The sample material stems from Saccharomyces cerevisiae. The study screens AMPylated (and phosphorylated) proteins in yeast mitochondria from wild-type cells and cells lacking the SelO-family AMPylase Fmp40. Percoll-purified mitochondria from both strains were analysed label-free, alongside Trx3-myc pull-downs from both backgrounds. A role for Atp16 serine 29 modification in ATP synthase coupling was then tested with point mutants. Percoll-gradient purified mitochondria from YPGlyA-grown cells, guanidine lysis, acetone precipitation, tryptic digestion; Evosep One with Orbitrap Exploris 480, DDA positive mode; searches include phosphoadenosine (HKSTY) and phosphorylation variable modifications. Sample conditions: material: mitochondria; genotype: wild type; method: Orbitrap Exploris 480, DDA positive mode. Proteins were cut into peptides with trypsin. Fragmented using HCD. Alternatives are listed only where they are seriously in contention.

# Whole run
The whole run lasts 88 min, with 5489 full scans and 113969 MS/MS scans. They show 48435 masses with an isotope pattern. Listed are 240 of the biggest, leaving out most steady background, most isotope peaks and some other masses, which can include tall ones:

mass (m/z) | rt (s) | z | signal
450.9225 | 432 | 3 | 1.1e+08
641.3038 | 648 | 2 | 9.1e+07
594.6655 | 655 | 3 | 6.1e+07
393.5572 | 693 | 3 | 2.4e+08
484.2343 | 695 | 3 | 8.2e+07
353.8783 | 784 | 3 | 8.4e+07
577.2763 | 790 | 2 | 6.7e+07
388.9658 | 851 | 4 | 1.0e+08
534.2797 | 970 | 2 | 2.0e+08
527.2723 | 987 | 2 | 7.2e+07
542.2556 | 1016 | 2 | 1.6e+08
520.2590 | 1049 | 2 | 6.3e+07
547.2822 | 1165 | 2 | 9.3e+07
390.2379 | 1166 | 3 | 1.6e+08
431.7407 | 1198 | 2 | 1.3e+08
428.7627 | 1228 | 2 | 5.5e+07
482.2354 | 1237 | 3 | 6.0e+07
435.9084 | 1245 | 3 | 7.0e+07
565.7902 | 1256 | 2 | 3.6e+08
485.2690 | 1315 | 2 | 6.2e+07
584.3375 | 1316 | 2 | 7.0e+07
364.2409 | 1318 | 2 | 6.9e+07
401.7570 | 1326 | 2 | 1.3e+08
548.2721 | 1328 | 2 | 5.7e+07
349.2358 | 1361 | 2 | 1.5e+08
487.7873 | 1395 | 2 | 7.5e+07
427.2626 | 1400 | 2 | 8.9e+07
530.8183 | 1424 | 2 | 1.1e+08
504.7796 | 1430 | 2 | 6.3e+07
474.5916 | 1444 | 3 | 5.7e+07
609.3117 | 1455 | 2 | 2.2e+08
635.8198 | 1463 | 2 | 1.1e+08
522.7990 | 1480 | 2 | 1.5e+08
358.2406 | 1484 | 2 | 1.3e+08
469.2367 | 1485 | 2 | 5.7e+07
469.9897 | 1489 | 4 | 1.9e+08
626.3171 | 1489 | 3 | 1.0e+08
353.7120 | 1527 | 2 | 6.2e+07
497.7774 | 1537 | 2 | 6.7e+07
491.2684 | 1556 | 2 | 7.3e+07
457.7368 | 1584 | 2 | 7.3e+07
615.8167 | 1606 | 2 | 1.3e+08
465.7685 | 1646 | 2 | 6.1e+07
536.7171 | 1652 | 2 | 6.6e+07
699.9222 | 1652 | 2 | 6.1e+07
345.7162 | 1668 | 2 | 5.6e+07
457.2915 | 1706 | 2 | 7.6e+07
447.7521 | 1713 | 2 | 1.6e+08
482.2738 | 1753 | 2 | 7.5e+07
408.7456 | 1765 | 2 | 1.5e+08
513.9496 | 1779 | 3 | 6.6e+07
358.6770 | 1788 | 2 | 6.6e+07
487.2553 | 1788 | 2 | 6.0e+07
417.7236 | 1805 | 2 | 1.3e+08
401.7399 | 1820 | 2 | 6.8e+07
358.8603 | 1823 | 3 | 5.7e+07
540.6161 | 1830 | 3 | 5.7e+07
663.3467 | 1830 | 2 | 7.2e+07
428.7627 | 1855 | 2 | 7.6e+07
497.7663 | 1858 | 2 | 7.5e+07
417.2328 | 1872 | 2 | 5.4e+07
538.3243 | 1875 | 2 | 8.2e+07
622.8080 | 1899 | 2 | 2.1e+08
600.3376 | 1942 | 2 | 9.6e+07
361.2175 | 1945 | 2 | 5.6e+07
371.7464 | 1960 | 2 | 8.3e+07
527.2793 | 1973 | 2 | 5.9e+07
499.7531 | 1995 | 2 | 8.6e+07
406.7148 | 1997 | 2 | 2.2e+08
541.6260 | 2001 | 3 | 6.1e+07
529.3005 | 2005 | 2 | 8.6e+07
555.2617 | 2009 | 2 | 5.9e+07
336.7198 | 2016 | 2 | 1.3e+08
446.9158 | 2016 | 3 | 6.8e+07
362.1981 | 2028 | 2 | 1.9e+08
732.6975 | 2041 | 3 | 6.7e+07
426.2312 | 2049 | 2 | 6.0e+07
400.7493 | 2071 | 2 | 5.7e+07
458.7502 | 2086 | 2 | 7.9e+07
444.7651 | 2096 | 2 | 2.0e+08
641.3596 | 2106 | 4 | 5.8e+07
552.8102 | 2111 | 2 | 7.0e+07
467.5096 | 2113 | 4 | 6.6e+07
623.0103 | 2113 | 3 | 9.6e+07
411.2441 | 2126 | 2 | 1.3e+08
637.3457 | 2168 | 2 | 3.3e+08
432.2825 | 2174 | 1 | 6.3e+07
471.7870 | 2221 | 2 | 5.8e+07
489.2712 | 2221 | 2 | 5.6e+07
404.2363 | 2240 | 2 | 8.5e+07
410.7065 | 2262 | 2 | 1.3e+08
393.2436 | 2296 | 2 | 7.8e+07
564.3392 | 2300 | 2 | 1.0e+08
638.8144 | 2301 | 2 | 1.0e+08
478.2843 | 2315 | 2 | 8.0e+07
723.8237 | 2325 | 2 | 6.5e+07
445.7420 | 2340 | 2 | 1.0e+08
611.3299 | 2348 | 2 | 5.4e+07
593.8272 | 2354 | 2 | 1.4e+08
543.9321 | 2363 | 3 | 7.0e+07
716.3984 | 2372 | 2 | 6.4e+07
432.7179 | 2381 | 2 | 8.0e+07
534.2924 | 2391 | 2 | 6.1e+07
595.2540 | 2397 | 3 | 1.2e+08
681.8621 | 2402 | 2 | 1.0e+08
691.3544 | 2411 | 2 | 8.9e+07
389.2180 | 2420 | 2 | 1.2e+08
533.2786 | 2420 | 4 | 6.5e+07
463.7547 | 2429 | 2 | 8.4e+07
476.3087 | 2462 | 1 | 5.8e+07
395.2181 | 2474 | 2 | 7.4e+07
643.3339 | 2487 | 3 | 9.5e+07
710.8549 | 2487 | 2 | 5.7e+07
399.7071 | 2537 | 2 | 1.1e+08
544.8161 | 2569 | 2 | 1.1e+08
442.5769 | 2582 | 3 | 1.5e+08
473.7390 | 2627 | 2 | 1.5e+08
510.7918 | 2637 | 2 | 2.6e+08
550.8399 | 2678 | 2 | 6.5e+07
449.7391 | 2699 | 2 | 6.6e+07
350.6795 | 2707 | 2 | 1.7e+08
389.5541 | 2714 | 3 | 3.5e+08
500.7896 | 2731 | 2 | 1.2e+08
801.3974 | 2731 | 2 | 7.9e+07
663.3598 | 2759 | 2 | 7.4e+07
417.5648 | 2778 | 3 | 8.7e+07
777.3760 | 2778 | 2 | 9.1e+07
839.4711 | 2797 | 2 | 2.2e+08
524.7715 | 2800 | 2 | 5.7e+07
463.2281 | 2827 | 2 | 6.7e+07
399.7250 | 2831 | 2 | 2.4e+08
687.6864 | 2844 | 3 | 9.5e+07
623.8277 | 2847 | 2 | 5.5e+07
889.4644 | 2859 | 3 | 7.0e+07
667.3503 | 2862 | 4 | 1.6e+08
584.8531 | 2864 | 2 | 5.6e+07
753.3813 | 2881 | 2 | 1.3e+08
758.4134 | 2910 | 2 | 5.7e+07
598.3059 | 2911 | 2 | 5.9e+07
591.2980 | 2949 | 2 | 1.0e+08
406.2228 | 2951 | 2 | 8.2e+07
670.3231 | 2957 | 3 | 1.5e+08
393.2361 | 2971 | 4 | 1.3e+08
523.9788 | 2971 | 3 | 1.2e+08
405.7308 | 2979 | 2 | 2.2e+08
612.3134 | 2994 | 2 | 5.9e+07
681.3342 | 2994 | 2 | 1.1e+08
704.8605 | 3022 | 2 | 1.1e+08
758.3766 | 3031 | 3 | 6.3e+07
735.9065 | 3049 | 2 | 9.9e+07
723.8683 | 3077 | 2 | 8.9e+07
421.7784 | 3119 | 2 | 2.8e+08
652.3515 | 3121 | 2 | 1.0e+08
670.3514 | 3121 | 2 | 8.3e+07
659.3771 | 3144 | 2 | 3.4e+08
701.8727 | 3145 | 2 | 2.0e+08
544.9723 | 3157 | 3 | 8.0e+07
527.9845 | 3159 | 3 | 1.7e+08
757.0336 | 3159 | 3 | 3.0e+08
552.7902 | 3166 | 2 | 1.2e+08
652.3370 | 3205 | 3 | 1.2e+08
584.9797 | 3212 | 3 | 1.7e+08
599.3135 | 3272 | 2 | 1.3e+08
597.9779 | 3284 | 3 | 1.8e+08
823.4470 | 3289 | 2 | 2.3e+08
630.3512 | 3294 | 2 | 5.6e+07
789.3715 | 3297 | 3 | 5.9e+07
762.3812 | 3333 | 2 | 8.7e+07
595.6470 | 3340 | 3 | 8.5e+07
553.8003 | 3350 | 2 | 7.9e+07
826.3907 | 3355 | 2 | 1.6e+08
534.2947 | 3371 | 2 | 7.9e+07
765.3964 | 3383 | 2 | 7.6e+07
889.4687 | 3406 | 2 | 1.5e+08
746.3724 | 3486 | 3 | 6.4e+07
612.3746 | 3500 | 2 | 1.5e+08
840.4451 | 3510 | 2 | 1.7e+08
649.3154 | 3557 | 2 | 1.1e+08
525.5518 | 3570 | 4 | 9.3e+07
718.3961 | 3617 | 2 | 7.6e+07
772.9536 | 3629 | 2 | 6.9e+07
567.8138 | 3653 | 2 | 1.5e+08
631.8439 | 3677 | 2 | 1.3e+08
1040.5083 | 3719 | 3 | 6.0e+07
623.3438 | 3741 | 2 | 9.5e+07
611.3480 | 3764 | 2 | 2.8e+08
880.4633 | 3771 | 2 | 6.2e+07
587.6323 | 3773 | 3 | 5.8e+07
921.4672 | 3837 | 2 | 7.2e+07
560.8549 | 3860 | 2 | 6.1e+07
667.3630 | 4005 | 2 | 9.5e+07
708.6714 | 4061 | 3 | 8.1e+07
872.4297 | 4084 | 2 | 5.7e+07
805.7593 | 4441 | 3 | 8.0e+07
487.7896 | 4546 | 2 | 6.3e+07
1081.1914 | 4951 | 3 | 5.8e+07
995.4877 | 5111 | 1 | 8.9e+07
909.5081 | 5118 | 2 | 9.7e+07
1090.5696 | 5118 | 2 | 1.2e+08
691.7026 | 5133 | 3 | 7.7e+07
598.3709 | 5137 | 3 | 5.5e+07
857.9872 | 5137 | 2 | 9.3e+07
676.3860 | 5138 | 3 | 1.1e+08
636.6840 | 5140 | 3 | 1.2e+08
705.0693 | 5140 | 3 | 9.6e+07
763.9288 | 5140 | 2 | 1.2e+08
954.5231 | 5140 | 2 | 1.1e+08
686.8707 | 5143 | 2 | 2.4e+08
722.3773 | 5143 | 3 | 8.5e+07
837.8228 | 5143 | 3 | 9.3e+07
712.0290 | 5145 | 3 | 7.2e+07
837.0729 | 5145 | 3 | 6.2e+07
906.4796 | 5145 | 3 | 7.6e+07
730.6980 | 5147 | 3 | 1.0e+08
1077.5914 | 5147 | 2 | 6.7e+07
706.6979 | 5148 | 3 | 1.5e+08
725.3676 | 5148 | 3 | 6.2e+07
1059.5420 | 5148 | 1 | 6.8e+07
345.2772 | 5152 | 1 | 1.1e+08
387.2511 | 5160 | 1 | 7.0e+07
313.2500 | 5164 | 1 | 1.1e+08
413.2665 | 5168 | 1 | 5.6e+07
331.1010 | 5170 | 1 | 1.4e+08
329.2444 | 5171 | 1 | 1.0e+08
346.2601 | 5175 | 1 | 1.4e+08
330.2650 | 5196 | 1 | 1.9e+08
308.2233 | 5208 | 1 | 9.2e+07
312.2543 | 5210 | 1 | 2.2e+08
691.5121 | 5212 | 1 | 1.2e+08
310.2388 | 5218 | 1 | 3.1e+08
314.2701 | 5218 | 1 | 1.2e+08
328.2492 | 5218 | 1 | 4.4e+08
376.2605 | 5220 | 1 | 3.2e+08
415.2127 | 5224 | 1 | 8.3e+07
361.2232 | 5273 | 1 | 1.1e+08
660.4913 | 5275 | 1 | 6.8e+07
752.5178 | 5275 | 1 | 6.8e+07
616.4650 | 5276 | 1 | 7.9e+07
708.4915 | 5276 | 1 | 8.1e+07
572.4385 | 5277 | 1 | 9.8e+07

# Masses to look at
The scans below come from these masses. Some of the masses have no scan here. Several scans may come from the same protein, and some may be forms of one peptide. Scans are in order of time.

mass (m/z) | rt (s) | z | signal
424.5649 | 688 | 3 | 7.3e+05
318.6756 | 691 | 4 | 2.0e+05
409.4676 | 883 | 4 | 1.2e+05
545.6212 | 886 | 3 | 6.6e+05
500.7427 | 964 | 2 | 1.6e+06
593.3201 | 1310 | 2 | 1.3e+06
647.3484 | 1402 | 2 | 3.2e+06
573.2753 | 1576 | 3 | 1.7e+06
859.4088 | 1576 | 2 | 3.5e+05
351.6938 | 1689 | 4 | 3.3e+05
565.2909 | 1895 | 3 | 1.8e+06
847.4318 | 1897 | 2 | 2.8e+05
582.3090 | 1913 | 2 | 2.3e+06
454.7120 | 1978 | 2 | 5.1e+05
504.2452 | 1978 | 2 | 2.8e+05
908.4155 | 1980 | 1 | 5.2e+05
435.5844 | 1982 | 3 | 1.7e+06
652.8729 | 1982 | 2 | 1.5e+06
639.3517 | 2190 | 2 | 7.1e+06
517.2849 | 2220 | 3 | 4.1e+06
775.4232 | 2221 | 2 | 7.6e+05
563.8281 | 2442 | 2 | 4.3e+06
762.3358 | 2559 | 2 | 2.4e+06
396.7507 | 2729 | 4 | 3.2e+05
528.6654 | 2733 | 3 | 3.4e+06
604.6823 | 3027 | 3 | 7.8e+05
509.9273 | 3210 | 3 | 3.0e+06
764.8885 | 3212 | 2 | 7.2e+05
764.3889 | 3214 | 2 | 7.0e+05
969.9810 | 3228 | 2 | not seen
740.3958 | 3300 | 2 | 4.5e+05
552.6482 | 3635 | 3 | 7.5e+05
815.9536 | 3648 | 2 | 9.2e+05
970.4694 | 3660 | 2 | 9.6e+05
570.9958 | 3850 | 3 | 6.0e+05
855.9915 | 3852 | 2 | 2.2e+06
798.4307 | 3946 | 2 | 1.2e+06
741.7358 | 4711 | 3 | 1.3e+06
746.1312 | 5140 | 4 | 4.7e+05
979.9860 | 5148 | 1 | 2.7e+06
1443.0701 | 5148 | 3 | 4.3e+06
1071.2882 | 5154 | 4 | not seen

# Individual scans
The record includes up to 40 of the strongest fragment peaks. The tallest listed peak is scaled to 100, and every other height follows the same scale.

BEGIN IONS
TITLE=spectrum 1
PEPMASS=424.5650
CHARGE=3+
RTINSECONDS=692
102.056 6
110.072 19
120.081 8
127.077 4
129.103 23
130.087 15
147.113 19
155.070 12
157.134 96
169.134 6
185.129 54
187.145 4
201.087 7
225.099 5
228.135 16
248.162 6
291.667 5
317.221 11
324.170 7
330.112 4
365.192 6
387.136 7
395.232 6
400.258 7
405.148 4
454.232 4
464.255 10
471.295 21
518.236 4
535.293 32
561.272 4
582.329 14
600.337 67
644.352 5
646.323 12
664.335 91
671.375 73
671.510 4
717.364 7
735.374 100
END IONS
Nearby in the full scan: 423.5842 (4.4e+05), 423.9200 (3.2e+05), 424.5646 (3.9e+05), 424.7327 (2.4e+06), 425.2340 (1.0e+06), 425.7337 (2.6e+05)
Top candidate: TTHSHVTIFTK (0.90)
From: Isoleucine--tRNA ligase, mitochondrial (ISM1, P48526)
Identified fragments:
110.072 → imm H
120.081 → imm F
129.103 → y1-H2O
130.087 → y1-NH3
147.113 → y1
248.162 → y2
395.232 → y3
535.293 → y9^2

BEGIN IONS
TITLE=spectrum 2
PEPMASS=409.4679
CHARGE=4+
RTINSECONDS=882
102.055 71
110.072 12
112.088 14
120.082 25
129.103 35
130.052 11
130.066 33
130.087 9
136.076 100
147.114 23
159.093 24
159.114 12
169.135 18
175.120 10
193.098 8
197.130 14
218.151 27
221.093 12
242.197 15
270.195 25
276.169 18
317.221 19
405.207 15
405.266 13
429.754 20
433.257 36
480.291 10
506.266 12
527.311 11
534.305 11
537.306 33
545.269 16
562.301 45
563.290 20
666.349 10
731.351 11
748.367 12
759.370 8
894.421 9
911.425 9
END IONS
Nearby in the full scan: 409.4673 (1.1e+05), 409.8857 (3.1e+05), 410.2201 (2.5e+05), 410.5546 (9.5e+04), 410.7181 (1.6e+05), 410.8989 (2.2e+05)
Top candidate: RQNKPVYWGTETR (0.90)
From: Isoleucine--tRNA ligase, mitochondrial (ISM1, P48526)
Identified fragments:
102.055 → imm E
112.088 → imm R-NH3
136.076 → imm Y
159.093 → imm W
175.120 → y1
276.169 → y2
405.207 → y3
506.266 → y4
527.311 → b4
545.269 → y5-H2O
563.290 → y5
731.351 → y6-H2O
894.421 → y7-H2O

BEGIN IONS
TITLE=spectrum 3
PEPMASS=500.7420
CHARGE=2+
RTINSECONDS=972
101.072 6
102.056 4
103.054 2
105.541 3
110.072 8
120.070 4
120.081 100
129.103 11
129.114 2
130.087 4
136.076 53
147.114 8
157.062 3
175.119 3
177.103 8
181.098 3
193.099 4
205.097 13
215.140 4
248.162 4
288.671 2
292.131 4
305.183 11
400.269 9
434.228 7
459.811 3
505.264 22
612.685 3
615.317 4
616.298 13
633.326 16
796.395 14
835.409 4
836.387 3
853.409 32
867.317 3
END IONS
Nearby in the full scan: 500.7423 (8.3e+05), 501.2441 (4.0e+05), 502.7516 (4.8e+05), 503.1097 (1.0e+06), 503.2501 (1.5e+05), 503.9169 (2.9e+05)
Top candidate: FGYQAEGTK (0.99)
From: Mitochondrial pyrimidine nucleotide transporter RIM2 (RIM2, P38127)
Identified fragments:
101.072 → imm Q
102.056 → imm E
120.081 → imm F
129.103 → y1-H2O
130.087 → y1-NH3
136.076 → imm Y
147.114 → y1
177.103 → a2
205.097 → b2
248.162 → y2
292.131 → internal-YQ
305.183 → y3
434.228 → y4
505.264 → y5
615.317 → y6-H2O
616.298 → y6-NH3
633.326 → y6
796.395 → y7
835.409 → y8-H2O
836.387 → y8-NH3
853.409 → y8

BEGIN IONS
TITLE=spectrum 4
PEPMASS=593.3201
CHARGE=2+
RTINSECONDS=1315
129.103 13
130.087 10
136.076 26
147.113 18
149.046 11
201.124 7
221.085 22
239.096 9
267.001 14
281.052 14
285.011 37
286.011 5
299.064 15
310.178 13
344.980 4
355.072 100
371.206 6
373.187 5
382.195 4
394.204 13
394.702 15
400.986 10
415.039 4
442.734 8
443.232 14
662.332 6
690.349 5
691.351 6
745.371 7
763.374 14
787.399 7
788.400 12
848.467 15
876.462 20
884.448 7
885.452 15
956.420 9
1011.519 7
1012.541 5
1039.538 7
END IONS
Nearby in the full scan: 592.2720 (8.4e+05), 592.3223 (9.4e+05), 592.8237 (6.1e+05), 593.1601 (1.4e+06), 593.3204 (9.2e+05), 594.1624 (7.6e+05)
Top candidate: RVDQYTLYK (0.99)
From: Isoleucine--tRNA ligase, mitochondrial (ISM1, P48526)
Identified fragments:
129.103 → y1-H2O
130.087 → y1-NH3
136.076 → imm Y
147.113 → y1
310.178 → y2
371.206 → b3
373.187 → b6-H2O^2
382.195 → b6^2
662.332 → b5
745.371 → b6-H2O
763.374 → b6
848.467 → a7
876.462 → b7
1011.519 → y8-H2O
1039.538 → b8

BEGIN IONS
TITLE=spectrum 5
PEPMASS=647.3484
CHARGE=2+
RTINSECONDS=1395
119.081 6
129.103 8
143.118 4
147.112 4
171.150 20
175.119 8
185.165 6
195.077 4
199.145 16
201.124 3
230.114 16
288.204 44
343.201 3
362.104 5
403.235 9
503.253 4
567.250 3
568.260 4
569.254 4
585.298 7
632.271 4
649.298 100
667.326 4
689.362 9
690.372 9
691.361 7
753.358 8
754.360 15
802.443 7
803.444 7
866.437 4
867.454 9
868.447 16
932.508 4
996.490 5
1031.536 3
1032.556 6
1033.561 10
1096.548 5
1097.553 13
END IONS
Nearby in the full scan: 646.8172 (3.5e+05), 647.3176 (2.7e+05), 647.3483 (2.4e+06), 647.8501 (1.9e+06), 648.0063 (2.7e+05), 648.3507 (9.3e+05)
Top candidate: VVTQLSVM(ox)SASR (0.99)
From: Large ribosomal subunit protein mL40 (MRPL28, P36527)
Identified fragments:
171.150 → a2
175.119 → y1
199.145 → b2
343.201 → internal-TQL
567.250 → y5
649.298 → y6-NH3
689.362 → y7-CH4SO
753.358 → y7
802.443 → y8-CH4SO
866.437 → y8
1032.556 → b10

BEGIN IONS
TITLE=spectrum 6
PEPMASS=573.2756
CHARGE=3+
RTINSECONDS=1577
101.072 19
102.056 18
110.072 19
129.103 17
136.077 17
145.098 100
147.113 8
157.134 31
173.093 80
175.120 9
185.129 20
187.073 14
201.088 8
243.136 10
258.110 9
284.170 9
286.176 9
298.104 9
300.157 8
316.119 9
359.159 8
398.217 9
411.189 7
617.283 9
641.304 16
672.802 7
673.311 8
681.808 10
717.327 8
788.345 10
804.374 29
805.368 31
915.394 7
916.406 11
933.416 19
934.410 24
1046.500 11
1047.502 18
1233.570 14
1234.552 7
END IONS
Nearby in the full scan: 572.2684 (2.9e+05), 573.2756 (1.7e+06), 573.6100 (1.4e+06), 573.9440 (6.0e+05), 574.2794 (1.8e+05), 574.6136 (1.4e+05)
Top candidate: TALAEGELEYNENHK (0.99)
From: Isoleucine--tRNA ligase, mitochondrial (ISM1, P48526)
Identified fragments:
102.056 → imm E
110.072 → imm H
129.103 → y1-H2O
136.077 → imm Y
145.098 → a2
147.113 → y1
157.134 → internal-AL-CO
173.093 → b2
185.129 → internal-AL
187.073 → internal-EG
201.088 → internal-AE
243.136 → internal-EL
258.110 → internal-AEG
284.170 → y2
286.176 → b3
298.104 → internal-EGE-H2O
300.157 → internal-GEL
316.119 → internal-EGE
398.217 → y3
641.304 → y5
672.802 → y11-NH3^2
804.374 → y6
915.394 → y7-H2O
933.416 → y7
1046.500 → y8

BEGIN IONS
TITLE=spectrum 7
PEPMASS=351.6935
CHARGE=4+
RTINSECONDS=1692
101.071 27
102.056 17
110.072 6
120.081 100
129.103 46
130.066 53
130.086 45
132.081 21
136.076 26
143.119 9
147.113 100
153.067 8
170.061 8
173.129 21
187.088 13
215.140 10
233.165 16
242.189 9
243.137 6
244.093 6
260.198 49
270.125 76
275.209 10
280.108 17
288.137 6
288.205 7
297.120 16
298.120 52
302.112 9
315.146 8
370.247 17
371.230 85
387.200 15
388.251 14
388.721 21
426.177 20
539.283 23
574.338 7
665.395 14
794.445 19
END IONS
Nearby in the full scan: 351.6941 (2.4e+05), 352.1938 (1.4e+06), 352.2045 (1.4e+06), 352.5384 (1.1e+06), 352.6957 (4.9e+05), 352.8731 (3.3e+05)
Top candidate: RETVGLYHLGMK (0.60)
From: Uncharacterized mitochondrial membrane protein FMP10 (FMP10, P40098), if the peptide is right
Identified fragments:
102.056 → imm E
110.072 → imm H
129.103 → y1-H2O
130.086 → y1-NH3
136.076 → imm Y
147.113 → y1
387.200 → b3

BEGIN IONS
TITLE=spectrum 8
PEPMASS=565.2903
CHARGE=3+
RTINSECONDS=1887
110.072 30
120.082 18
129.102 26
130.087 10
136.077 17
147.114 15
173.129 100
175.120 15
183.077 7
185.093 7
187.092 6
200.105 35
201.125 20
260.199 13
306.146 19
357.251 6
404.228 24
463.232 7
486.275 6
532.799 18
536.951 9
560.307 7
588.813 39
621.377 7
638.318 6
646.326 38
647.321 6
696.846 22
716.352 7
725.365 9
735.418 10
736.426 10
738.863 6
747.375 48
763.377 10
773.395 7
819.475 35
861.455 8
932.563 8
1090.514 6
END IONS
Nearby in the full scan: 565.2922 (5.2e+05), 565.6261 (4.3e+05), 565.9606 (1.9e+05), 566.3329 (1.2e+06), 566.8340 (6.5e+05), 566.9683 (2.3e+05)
Top candidate: SITTN(deam)GISRPFDTQR (0.99)
From: 3-oxoacyl-[acyl-carrier-protein] synthase homolog (CEM1, P39525)
Identified fragments:
120.082 → imm F
173.129 → a2
175.120 → y1
201.125 → b2
404.228 → y3
560.307 → y9^2
588.813 → y10^2
646.326 → y11^2
696.846 → y12^2
738.863 → y13-NH3^2
747.375 → y13^2
763.377 → y6

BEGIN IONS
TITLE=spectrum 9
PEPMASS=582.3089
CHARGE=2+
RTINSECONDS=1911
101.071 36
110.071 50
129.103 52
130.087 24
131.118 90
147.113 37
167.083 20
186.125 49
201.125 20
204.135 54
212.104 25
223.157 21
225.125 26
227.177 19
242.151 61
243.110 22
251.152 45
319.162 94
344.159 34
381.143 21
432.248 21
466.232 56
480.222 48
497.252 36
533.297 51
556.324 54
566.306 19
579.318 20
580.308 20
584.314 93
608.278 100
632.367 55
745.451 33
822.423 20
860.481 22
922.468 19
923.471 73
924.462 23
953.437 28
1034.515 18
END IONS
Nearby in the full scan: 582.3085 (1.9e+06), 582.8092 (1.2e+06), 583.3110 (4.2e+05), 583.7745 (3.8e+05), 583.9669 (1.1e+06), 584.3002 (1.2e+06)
Top candidate: KGGSNVSTGIDK isolated at M+1 (0.80)
Identified fragments:
129.103 → y1-H2O
130.087 → y1-NH3
147.113 → y1
186.125 → b2
432.248 → y4
533.297 → y5
1034.515 → y11

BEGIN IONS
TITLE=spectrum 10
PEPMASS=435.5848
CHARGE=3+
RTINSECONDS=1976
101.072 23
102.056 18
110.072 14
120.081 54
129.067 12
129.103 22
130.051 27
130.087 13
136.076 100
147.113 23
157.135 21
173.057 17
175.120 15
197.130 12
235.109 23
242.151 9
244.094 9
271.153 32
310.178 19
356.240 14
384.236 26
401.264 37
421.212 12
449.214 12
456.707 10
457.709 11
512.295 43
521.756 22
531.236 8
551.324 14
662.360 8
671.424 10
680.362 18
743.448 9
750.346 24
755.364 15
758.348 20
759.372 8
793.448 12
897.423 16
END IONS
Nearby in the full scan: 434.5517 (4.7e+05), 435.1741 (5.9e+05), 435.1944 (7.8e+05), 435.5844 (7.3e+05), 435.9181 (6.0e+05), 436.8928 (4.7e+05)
Top candidate: RNLQLELQYK (0.99)
From: Large ribosomal subunit protein mL40 (MRPL28, P36527)
Identified fragments:
101.072 → imm Q
102.056 → imm E
129.103 → y1-H2O
130.087 → y1-NH3
136.076 → imm Y
147.113 → y1
242.151 → internal-LQ
271.153 → b2
310.178 → y2
356.240 → a3
384.236 → b3
421.212 → y3-NH3
512.295 → b4
551.324 → y4
662.360 → y5-H2O
680.362 → y5
793.448 → y6

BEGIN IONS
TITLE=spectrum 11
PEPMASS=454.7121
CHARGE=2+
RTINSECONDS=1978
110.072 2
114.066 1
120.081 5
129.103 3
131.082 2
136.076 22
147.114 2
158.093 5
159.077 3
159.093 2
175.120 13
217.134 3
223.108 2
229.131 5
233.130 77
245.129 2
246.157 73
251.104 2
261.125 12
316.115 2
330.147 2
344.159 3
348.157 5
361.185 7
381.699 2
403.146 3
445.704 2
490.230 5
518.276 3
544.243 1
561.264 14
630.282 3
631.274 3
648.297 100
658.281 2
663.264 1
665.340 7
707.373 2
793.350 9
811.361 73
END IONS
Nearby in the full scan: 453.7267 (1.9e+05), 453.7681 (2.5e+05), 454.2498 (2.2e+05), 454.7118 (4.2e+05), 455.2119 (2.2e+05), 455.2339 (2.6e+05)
Top candidate: PYSAEDAR (0.99)
From: Pyruvate dehydrogenase E1 component subunit beta, mitochondrial (PDB1, P32473)
Identified fragments:
131.082 → internal-SA-CO
136.076 → imm Y
158.093 → y1-NH3
159.077 → internal-SA
175.120 → y1
223.108 → internal-YS-CO
229.131 → y2-NH3
233.130 → a2
246.157 → y2
251.104 → internal-YS
261.125 → b2
316.115 → internal-AED
330.147 → b3-H2O
344.159 → y3-NH3
348.157 → b3
361.185 → y3
403.146 → internal-SAED
445.704 → precursor-H2O^2
490.230 → y4
544.243 → y5-NH3
561.264 → y5
630.282 → y6-H2O
631.274 → y6-NH3
648.297 → y6
663.264 → b6
793.350 → y7-H2O
811.361 → y7

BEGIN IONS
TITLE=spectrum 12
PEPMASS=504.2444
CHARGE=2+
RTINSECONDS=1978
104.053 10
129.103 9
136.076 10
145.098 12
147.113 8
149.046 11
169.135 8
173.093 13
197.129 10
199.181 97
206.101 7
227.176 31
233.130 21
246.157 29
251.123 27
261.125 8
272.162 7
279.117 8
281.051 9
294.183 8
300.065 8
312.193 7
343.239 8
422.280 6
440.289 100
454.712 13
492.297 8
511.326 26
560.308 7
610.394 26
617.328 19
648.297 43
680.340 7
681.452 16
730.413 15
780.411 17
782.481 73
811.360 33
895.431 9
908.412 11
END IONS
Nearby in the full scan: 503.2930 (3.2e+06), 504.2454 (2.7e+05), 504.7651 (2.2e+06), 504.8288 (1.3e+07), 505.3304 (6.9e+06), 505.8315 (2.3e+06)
Compared with scan 11, this peptide measures about 99.06 Da heavier. The two peak together, so the shorter may have broken off the longer in the ion source. Recurring here: that scan's y2, y6 and y7.
Top candidate: VPYSAEDAR (0.98)
From: Pyruvate dehydrogenase E1 component subunit beta, mitochondrial (PDB1, P32473)
Identified fragments:
136.076 → imm Y
169.135 → a2
197.129 → b2
246.157 → y2
454.712 → y8^2
648.297 → y6
811.360 → y7
908.412 → y8

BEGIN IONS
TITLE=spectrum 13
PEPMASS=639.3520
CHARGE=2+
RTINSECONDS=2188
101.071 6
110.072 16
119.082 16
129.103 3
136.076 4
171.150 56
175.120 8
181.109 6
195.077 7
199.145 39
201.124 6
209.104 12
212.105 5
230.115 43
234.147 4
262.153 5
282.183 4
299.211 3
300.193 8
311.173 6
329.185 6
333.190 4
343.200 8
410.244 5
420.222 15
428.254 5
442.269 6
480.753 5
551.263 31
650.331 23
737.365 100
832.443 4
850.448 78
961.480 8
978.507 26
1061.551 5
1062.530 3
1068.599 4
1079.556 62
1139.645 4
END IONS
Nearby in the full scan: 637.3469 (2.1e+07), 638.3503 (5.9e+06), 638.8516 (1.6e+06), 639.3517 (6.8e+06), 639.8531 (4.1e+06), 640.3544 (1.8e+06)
Against scan 5, this peptide measures about 15.99 Da lighter. Recurring here: scan 5's b2 and y1. Shifted by that mass: that scan's y5 to 551.263, y7 to 737.365, y8 to 850.448.
Top candidate: VVTQLSVMSASR (0.99)
From: Large ribosomal subunit protein mL40 (MRPL28, P36527)
Identified fragments:
101.071 → imm Q
171.150 → a2
175.120 → y1
199.145 → b2
201.124 → internal-VT
212.105 → internal-TQ-H2O
230.115 → internal-TQ
262.153 → y2
282.183 → b3-H2O
300.193 → b3
311.173 → internal-VTQ-H2O
329.185 → internal-VTQ
333.190 → y3
343.200 → internal-TQL
410.244 → b4-H2O
420.222 → y4
428.254 → b4
442.269 → internal-VTQL
480.753 → y9-H2O^2
551.263 → y5
650.331 → y6
737.365 → y7
832.443 → y8-H2O
850.448 → y8
961.480 → y9-NH3
978.507 → y9
1061.551 → y10-H2O
1062.530 → y10-NH3
1079.556 → y10

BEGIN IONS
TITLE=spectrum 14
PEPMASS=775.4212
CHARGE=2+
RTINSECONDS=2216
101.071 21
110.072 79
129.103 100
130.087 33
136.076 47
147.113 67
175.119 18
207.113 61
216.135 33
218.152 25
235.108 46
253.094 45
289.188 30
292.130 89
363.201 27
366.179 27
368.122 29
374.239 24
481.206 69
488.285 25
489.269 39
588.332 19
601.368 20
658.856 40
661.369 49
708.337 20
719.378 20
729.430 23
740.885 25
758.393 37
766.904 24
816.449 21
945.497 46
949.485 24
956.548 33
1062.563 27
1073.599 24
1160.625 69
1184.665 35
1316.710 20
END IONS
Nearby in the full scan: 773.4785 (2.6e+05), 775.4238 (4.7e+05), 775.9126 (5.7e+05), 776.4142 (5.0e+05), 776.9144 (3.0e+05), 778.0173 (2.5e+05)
Top candidate: IDHDLNLQLAQAAK (0.99)
From: Protein FMP52, mitochondrial (FMP52, P40008)
Identified fragments:
101.071 → imm Q
110.072 → imm H
129.103 → y1-H2O
130.087 → y1-NH3
147.113 → y1
218.152 → y2
253.094 → internal-DH
289.188 → y3
366.179 → b3
368.122 → internal-DHD
481.206 → b4
488.285 → y5
601.368 → y6
661.369 → y12^2
708.337 → b6
729.430 → y7
766.904 → precursor-NH3^2
949.485 → b8
956.548 → y9
1062.563 → b9
1184.665 → y11

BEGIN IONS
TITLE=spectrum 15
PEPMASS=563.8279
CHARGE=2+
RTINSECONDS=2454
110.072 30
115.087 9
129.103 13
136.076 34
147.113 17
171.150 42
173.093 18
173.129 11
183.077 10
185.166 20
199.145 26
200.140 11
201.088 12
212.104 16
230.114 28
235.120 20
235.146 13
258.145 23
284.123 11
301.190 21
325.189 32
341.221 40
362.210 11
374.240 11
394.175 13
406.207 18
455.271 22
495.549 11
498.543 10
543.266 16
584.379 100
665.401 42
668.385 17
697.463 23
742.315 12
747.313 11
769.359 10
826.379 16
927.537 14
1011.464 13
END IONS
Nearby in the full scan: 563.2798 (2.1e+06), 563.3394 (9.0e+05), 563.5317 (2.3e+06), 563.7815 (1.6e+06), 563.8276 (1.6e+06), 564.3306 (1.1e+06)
Top candidate: EATQIPLNLK (0.99)
From: Mitochondrial pyrimidine nucleotide transporter RIM2 (RIM2, P38127)
Identified fragments:
129.103 → y1-H2O
147.113 → y1
173.093 → a2
183.077 → b2-H2O
201.088 → b2
284.123 → b3-H2O
325.189 → internal-PLN
341.221 → internal-LNL
374.240 → y3
455.271 → y8-NH3^2
584.379 → y5
697.463 → y6
Likely co-fragmented peptide: SGLVLSLPHGYDGQGPEHSSGR, charge 4, m/z 563.28; its peaks: b3 258.145, y4 406.207, y5 543.266, y7 769.359, y8 826.379, y10 1011.464

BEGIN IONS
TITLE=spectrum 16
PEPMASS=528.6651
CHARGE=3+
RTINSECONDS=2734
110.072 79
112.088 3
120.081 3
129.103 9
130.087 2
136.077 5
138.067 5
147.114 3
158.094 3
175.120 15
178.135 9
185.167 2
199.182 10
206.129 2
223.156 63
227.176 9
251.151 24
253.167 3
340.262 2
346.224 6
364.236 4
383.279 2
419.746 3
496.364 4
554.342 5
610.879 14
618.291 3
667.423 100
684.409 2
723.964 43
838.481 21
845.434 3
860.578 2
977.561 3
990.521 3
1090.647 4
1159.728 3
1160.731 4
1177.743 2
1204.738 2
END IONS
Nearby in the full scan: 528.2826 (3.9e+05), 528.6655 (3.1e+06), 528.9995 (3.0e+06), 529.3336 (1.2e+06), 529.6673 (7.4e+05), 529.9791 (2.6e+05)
Top candidate: HIIILRPGPLLGER (0.99)
From: Protein FMP52, mitochondrial (FMP52, P40008)
Identified fragments:
110.072 → imm H
112.088 → imm R-NH3
158.094 → y1-NH3
175.120 → y1
199.182 → internal-II-CO
223.156 → a2
227.176 → internal-II
251.151 → b2
340.262 → internal-III
346.224 → b3-H2O
364.236 → b3
383.279 → internal-ILR
419.746 → y8^2
496.364 → internal-IILR
554.342 → y10^2
610.879 → y11^2
667.423 → y12^2
684.409 → y6
723.964 → y13^2
838.481 → y8
977.561 → y9-NH3
1090.647 → y10-NH3

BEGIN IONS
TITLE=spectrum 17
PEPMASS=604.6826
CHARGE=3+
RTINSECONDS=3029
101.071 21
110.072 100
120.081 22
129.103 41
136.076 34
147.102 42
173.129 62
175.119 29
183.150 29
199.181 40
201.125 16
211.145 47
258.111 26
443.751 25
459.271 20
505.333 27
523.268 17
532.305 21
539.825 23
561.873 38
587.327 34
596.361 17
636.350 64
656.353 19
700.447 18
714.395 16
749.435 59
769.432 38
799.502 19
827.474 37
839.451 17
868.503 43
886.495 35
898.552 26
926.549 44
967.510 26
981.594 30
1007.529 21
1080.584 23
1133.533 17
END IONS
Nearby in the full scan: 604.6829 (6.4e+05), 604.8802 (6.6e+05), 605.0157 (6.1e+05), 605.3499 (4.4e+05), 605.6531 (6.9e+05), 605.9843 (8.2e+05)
Top candidate: RQVQTTLVHILNAYR (0.99)
From: Isoleucine--tRNA ligase, mitochondrial (ISM1, P48526)
Identified fragments:
101.071 → imm Q
110.072 → imm H
136.076 → imm Y
175.119 → y1
443.751 → y7^2
523.268 → y4
532.305 → b9^2
636.350 → y5
714.395 → b6
749.435 → y6
827.474 → b7
886.495 → y7
898.552 → a8
926.549 → b8

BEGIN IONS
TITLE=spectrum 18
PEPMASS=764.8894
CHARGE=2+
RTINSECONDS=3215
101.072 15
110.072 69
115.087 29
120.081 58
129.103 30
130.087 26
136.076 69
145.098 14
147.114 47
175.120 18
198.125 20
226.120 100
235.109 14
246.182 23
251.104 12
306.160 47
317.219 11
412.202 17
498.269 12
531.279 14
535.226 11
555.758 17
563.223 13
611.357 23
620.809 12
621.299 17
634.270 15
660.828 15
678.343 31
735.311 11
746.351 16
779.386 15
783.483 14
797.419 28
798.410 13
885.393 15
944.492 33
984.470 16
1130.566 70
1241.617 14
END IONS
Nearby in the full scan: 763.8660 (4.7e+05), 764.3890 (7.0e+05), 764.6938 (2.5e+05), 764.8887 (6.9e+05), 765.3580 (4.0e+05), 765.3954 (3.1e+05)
Top candidate: ATPQWFADLHDVK isolated at M+1 (0.99)
From: Isoleucine--tRNA ligase, mitochondrial (ISM1, P48526)
Identified fragments:
101.072 → imm Q
110.072 → imm H
120.081 → imm F
129.103 → y1-H2O
130.087 → y1-NH3
145.098 → a2
147.114 → y1
198.125 → internal-PQ-CO
226.120 → internal-PQ
246.182 → y2
412.202 → internal-PQW
498.269 → y4
611.357 → y5
620.809 → y10-H2O^2
621.299 → y10-NH3^2
678.343 → y11^2
797.419 → y7
944.492 → y8
1130.566 → y9

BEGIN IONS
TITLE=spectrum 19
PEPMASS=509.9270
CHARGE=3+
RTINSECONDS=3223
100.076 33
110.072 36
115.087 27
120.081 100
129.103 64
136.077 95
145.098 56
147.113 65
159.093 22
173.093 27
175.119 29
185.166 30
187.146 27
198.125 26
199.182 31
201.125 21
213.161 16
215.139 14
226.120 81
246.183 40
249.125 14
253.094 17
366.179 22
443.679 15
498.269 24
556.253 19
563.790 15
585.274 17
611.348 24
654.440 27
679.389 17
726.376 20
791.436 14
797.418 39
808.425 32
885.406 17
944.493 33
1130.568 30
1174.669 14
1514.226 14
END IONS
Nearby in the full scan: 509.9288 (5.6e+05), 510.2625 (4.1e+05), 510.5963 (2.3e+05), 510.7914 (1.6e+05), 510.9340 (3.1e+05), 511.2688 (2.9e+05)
Top candidate: ATPQWFADLHDVK (0.99)
From: Isoleucine--tRNA ligase, mitochondrial (ISM1, P48526)
Identified fragments:
110.072 → imm H
120.081 → imm F
129.103 → y1-H2O
145.098 → a2
147.113 → y1
159.093 → imm W
173.093 → b2
198.125 → internal-PQ-CO
226.120 → internal-PQ
246.183 → y2
253.094 → internal-HD
366.179 → internal-DLH
498.269 → y4
611.348 → y5
726.376 → y6
797.418 → y7
944.493 → y8
1130.568 → y9

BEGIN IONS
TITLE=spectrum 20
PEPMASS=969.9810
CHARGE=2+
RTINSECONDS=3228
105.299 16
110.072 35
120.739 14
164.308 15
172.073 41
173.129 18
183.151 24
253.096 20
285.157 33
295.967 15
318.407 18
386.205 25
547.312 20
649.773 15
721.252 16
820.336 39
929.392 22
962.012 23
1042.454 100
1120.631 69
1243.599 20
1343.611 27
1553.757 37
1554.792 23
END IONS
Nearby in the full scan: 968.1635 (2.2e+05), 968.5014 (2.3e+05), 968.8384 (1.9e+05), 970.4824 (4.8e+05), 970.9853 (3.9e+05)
Top candidate: NGLTPITSLPNYNEDYK (0.90)
From: 3-oxoacyl-[acyl-carrier-protein] synthase homolog (CEM1, P39525)
Identified fragments:
172.073 → b2
285.157 → b3
386.205 → b4
1042.454 → y8
1343.611 → y11
1553.757 → y13

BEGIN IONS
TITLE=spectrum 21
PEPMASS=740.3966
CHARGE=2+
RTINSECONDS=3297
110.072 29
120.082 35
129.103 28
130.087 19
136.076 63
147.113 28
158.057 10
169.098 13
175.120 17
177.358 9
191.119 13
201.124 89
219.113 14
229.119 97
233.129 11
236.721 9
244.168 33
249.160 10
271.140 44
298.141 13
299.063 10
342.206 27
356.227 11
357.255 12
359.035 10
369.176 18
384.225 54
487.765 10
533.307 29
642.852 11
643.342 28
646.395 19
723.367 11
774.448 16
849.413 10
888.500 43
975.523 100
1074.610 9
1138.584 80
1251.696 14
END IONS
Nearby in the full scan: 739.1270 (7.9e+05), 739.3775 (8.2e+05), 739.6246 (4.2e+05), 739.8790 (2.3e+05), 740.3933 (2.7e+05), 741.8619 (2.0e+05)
Top candidate: DILYSNQISSLAR (0.99)
From: Isoleucine--tRNA ligase, mitochondrial (ISM1, P48526)
Identified fragments:
136.076 → imm Y
175.120 → y1
201.124 → a2
229.119 → b2
342.206 → b3
533.307 → y5
646.395 → y6
774.448 → y7
888.500 → y8
975.523 → y9
1138.584 → y10
1251.696 → y11

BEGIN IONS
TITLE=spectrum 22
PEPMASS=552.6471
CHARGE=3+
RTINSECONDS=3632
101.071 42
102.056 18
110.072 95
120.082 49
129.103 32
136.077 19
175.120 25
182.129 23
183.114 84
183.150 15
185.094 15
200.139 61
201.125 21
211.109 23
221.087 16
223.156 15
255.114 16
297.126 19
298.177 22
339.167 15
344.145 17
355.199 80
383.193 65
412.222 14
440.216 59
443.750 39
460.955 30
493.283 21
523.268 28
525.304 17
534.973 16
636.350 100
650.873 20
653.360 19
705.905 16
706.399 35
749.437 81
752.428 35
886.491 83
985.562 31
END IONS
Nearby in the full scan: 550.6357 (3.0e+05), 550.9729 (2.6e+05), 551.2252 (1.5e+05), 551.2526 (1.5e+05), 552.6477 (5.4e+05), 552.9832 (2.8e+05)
Compared with scan 17, the neutral mass is about 156.11 Da lighter. Shared peaks include that scan's y1, y4, y5, y6, y7 and y7^2.
Top candidate: QVQTTLVHILNAYR (0.99)
From: Isoleucine--tRNA ligase, mitochondrial (ISM1, P48526)
Identified fragments:
101.071 → a1
110.072 → imm H
136.077 → imm Y
175.120 → y1
200.139 → a2
211.109 → b2-NH3
339.167 → b3-NH3
440.216 → b4-NH3
443.750 → y7^2
493.283 → y8^2
523.268 → y4
636.350 → y5
650.873 → y11^2
653.360 → b6-H2O
705.905 → y12-H2O^2
706.399 → y12-NH3^2
749.437 → y6
752.428 → b7-H2O
886.491 → y7
985.562 → y8

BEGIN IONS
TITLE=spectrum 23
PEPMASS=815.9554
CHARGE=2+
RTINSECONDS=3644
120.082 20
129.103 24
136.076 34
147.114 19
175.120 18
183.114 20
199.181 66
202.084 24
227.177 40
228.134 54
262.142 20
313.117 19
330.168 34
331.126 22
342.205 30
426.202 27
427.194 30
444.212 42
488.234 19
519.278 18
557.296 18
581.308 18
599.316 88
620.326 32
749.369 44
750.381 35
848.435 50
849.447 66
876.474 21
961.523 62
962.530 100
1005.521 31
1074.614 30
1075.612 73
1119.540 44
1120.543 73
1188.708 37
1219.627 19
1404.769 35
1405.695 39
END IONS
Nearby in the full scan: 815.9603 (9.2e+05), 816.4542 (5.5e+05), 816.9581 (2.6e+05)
Top candidate: LNSELILVETGSIDK (0.99)
From: Isoleucine--tRNA ligase, mitochondrial (ISM1, P48526)
Identified fragments:
129.103 → y1-H2O
147.114 → y1
228.134 → b2
262.142 → y2
313.117 → internal-NSE-H2O
330.168 → internal-SEL
331.126 → internal-NSE
342.205 → internal-LVE
426.202 → b4-H2O
444.212 → b4
519.278 → y5
557.296 → b5
620.326 → y6
749.369 → y7
848.435 → y8
961.523 → y9
1074.614 → y10

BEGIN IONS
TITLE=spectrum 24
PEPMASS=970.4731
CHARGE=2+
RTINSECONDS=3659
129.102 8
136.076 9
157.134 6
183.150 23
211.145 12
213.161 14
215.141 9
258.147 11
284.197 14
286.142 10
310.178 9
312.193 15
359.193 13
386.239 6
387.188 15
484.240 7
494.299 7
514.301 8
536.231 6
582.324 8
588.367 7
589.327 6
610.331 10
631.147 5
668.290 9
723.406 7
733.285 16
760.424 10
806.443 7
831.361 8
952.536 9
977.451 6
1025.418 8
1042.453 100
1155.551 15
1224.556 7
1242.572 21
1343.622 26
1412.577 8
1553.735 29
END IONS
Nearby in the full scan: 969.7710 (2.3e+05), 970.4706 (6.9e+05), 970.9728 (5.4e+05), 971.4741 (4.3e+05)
Compared with scan 20, the neutral mass is about 0.98 Da heavier. Shared peaks include that scan's y8, y11 and y13. Shifted by that mass: that scan's b3 to 286.142, b4 to 387.188.
Top candidate: N(deam)GLTPITSLPNYNEDYK (0.95)
From: 3-oxoacyl-[acyl-carrier-protein] synthase homolog (CEM1, P39525)
Identified fragments:
129.102 → y1-H2O
136.076 → imm Y
183.150 → internal-PI-CO
211.145 → internal-PI
215.141 → internal-LT
258.147 → a3
286.142 → b3
310.178 → y2
312.193 → internal-LTP
359.193 → a4
387.188 → b4
484.240 → b5
536.231 → y4-H2O
668.290 → y5
733.285 → internal-PNYNED
831.361 → y6
1025.418 → y8-NH3
1042.453 → y8
1155.551 → y9
1224.556 → y10-H2O
1242.572 → y10
1343.622 → y11
1553.735 → y13

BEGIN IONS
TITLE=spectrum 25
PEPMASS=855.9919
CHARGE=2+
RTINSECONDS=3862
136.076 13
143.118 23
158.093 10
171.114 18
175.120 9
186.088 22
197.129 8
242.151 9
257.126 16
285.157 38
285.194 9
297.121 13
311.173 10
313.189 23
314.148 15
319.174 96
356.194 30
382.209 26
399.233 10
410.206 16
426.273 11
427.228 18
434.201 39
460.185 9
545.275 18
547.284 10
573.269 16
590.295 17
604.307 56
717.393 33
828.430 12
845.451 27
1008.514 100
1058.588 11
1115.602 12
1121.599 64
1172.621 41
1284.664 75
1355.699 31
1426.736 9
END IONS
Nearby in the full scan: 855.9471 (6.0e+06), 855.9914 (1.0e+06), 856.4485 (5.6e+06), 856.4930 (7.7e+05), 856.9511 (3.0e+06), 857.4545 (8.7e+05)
Top candidate: LQQLLGELNYVRHK (0.90)
From: Transposon Ty4-J Gag-Pol polyprotein (TY4B-J, P47024) (or a close relative)
Identified fragments:
136.076 → imm Y
242.151 → b2
1058.588 → y8
1115.602 → y9
1172.621 → b10

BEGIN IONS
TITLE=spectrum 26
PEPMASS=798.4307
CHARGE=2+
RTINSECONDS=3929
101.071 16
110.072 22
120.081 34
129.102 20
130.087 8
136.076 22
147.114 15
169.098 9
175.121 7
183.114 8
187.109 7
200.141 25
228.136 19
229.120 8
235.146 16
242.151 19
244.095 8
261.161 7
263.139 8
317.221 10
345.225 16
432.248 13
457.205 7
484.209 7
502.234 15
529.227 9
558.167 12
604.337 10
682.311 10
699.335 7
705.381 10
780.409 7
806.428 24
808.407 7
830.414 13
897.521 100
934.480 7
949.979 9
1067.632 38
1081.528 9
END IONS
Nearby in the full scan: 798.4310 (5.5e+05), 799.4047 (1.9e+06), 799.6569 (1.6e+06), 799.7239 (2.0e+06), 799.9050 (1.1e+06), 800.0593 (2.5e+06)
Top candidate: GDENLGLPALGVDGLR (0.90)
From: Isoleucine--tRNA ligase, mitochondrial (ISM1, P48526)
Identified fragments:
175.121 → y1
242.151 → internal-ALG
345.225 → y3
529.227 → b5
682.311 → b7-NH3
699.335 → b7
897.521 → y9
1067.632 → y11

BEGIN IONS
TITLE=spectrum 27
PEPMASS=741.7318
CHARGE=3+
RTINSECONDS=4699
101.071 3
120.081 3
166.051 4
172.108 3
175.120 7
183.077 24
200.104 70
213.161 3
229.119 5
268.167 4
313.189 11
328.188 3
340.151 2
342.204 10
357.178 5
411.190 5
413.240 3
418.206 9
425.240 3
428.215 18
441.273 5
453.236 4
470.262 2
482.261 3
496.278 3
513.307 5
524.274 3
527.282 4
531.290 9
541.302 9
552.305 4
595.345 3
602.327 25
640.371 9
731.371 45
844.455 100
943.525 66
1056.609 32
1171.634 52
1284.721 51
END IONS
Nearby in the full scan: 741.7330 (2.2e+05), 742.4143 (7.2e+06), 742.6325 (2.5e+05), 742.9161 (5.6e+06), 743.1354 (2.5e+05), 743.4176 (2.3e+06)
Top candidate: IDLAGRDLTDYLMKILSER isolated at M+1 (0.45)
From: Actin (ACT1, P60010), if the peptide is right
Identified fragments:
175.120 → y1
229.119 → b2
342.204 → b3
413.240 → b4
470.262 → b5

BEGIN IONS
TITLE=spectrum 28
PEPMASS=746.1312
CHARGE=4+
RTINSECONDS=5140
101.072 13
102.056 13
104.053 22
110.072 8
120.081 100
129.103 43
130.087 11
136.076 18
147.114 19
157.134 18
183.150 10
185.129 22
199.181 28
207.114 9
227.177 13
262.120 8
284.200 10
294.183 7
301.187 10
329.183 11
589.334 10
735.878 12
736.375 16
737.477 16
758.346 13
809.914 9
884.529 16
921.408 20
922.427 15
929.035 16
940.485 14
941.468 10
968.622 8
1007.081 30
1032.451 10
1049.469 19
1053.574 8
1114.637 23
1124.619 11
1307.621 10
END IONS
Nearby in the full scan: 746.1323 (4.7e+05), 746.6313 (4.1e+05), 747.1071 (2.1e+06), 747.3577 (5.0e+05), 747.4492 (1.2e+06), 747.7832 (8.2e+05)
Top candidate: GLKPIVEFMSFN(deam)FSMQAIDHVVNSAAK (0.80) or GLKPIVEFMSFNFSMQ(deam)AIDHVVNSAAK (0.05)
Too few site-determining ions to place the modification firmly.
From: Pyruvate dehydrogenase E1 component subunit beta, mitochondrial (PDB1, P32473)
Identified fragments (top candidate):
101.072 → imm Q
102.056 → imm E
104.053 → imm M
110.072 → imm H
120.081 → imm F
129.103 → y1-H2O
130.087 → y1-NH3
147.114 → y1
589.334 → y6
735.878 → y14^2
736.375 → y14^2 M+1
884.529 → b8
940.485 → y9
1053.574 → y10
1124.619 → y11

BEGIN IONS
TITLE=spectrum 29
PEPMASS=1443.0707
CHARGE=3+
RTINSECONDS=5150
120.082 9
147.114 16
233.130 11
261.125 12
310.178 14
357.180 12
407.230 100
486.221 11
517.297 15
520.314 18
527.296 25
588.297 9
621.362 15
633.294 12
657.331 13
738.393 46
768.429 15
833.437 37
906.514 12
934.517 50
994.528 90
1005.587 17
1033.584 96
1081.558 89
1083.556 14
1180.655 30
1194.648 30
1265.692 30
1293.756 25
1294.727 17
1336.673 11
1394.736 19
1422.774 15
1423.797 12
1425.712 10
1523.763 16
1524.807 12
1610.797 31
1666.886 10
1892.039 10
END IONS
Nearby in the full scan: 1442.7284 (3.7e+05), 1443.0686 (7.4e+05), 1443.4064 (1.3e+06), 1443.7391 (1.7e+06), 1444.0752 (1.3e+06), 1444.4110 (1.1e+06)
Top candidate: AAIRDPNPVVFLENELLYGESFEISEEALSPEFTLPYK (0.99)
From: Pyruvate dehydrogenase E1 component subunit beta, mitochondrial (PDB1, P32473)
Identified fragments:
120.082 → imm F
147.114 → y1
233.130 → internal-PY-CO
261.125 → internal-PY
310.178 → y2
357.180 → internal-LEN
407.230 → y3
486.221 → internal-LENE
517.297 → b10^2
520.314 → y4
527.296 → b5
621.362 → y5
738.393 → b7
768.429 → y6
833.437 → b15^2
906.514 → a9
934.517 → b9
994.528 → y8
1005.587 → a10
1033.584 → b10
1081.558 → y9
1180.655 → b11
1194.648 → y10
1265.692 → y11
1394.736 → y12
1422.774 → b13
1523.763 → y13
1610.797 → y14
1892.039 → b17

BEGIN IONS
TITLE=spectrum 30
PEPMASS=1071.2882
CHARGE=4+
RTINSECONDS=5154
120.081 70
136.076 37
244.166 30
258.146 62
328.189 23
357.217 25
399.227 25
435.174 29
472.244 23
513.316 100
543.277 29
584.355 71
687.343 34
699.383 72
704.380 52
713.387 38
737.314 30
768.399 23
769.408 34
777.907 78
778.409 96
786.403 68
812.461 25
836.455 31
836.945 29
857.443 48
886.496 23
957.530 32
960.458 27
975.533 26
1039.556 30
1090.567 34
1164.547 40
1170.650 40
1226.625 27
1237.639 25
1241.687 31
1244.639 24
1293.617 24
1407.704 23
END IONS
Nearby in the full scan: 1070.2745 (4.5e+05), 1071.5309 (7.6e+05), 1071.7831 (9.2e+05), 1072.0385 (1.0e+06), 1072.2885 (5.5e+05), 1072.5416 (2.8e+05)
Top candidate: TNHLITVESTFPSFGVGAEIVAQVMESEAFDYLDAPIQR (0.60)
From: Pyruvate dehydrogenase E1 component subunit beta, mitochondrial (PDB1, P32473), if the peptide is right
Identified fragments:
120.081 → imm F
136.076 → imm Y
513.316 → y4
584.355 → y5
699.383 → y6
812.461 → y7
857.443 → b16-NH3^2
957.530 → y8-H2O
975.533 → y8
1090.567 → y9
1226.625 → b11-NH3
1237.639 → y10

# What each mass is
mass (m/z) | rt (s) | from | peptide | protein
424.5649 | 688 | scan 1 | TTHSHVTIFTK | ISM1
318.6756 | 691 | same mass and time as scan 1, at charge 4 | TTHSHVTIFTK | ISM1
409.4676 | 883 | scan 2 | RQNKPVYWGTETR | ISM1
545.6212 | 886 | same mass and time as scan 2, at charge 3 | RQNKPVYWGTETR | ISM1
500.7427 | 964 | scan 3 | FGYQAEGTK | RIM2
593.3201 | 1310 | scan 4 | RVDQYTLYK | ISM1
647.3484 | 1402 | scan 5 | VVTQLSVM(ox)SASR | MRPL28
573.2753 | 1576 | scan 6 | TALAEGELEYNENHK | ISM1
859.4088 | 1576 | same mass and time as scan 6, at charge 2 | TALAEGELEYNENHK | ISM1
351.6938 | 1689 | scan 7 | RETVGLYHLGMK (uncertain) | FMP10, if the peptide is right
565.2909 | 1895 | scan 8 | SITTN(deam)GISRPFDTQR | CEM1
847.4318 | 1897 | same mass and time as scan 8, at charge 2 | SITTN(deam)GISRPFDTQR | CEM1
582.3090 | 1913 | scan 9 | KGGSNVSTGIDK isolated at M+1 (uncertain) | -
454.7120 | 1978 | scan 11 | PYSAEDAR | PDB1
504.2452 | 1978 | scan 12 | VPYSAEDAR | PDB1
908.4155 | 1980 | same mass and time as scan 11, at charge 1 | PYSAEDAR | PDB1
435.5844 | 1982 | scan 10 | RNLQLELQYK | MRPL28
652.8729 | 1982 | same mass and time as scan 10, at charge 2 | RNLQLELQYK | MRPL28
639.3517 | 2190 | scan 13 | VVTQLSVMSASR | MRPL28
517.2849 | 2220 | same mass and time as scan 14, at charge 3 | IDHDLNLQLAQAAK | FMP52
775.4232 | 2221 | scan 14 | IDHDLNLQLAQAAK | FMP52
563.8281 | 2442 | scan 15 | EATQIPLNLK | RIM2
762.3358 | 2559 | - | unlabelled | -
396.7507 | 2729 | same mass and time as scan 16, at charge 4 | HIIILRPGPLLGER | FMP52
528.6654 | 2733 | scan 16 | HIIILRPGPLLGER | FMP52
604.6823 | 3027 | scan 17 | RQVQTTLVHILNAYR | ISM1
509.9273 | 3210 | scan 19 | ATPQWFADLHDVK | ISM1
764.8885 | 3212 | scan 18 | ATPQWFADLHDVK isolated at M+1 | ISM1
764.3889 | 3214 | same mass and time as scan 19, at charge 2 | ATPQWFADLHDVK | ISM1
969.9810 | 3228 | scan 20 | NGLTPITSLPNYNEDYK | CEM1
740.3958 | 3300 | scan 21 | DILYSNQISSLAR | ISM1
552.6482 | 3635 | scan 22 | QVQTTLVHILNAYR | ISM1
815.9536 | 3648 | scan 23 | LNSELILVETGSIDK | ISM1
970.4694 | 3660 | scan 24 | N(deam)GLTPITSLPNYNEDYK | CEM1
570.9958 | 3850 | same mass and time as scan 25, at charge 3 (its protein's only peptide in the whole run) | LQQLLGELNYVRHK | TY4B-J (or a close relative) (rests on one peptide)
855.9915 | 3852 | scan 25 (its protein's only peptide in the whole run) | LQQLLGELNYVRHK | TY4B-J (or a close relative) (rests on one peptide)
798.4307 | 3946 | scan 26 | GDENLGLPALGVDGLR | ISM1
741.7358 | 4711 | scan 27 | IDLAGRDLTDYLMKILSER isolated at M+1 (only a guess) | ACT1, if the peptide is right
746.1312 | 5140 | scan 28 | GLKPIVEFMSFN(deam)FSMQAIDHVVNSAAK (site uncertain) | PDB1
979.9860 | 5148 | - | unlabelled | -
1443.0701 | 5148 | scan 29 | AAIRDPNPVVFLENELLYGESFEISEEALSPEFTLPYK | PDB1
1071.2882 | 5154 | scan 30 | TNHLITVESTFPSFGVGAEIVAQVMESEAFDYLDAPIQR (uncertain) | PDB1, if the peptide is right

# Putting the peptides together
- Scans 1, 2, 4, 6, 17, 18, 19, 21, 22, 23 and 26: 10 peptides of Isoleucine--tRNA ligase, mitochondrial (ISM1, P48526). These scans cover residues 217-244, 305-319, 470-482, 685-700, 756-764, 806-833 and 911-921 of its 1002 residues.
- Scans 3 and 15: 2 peptides of Mitochondrial pyrimidine nucleotide transporter RIM2 (RIM2, P38127). These scans cover residues 31-40 and 271-279 of its 377 residues.
- Scans 5, 10 and 13: 2 peptides of Large ribosomal subunit protein mL40 (MRPL28, P36527). These scans cover residues 42-53 and 87-96 of its 147 residues.
- Scans 8, 20 and 24: 2 peptides of 3-oxoacyl-[acyl-carrier-protein] synthase homolog (CEM1, P39525). These scans cover residues 32-48 and 231-245 of its 442 residues.
- Scans 11, 12, 28 and 29: 4 peptides of Pyruvate dehydrogenase E1 component subunit beta, mitochondrial (PDB1, P32473). These scans cover residues 109-135, 182-190 and 195-232 of its 366 residues. Scan 30 may belong here too.
- Scans 14 and 16: 2 peptides of Protein FMP52, mitochondrial (FMP52, P40008). These scans cover residues 89-102 and 143-156 of its 231 residues.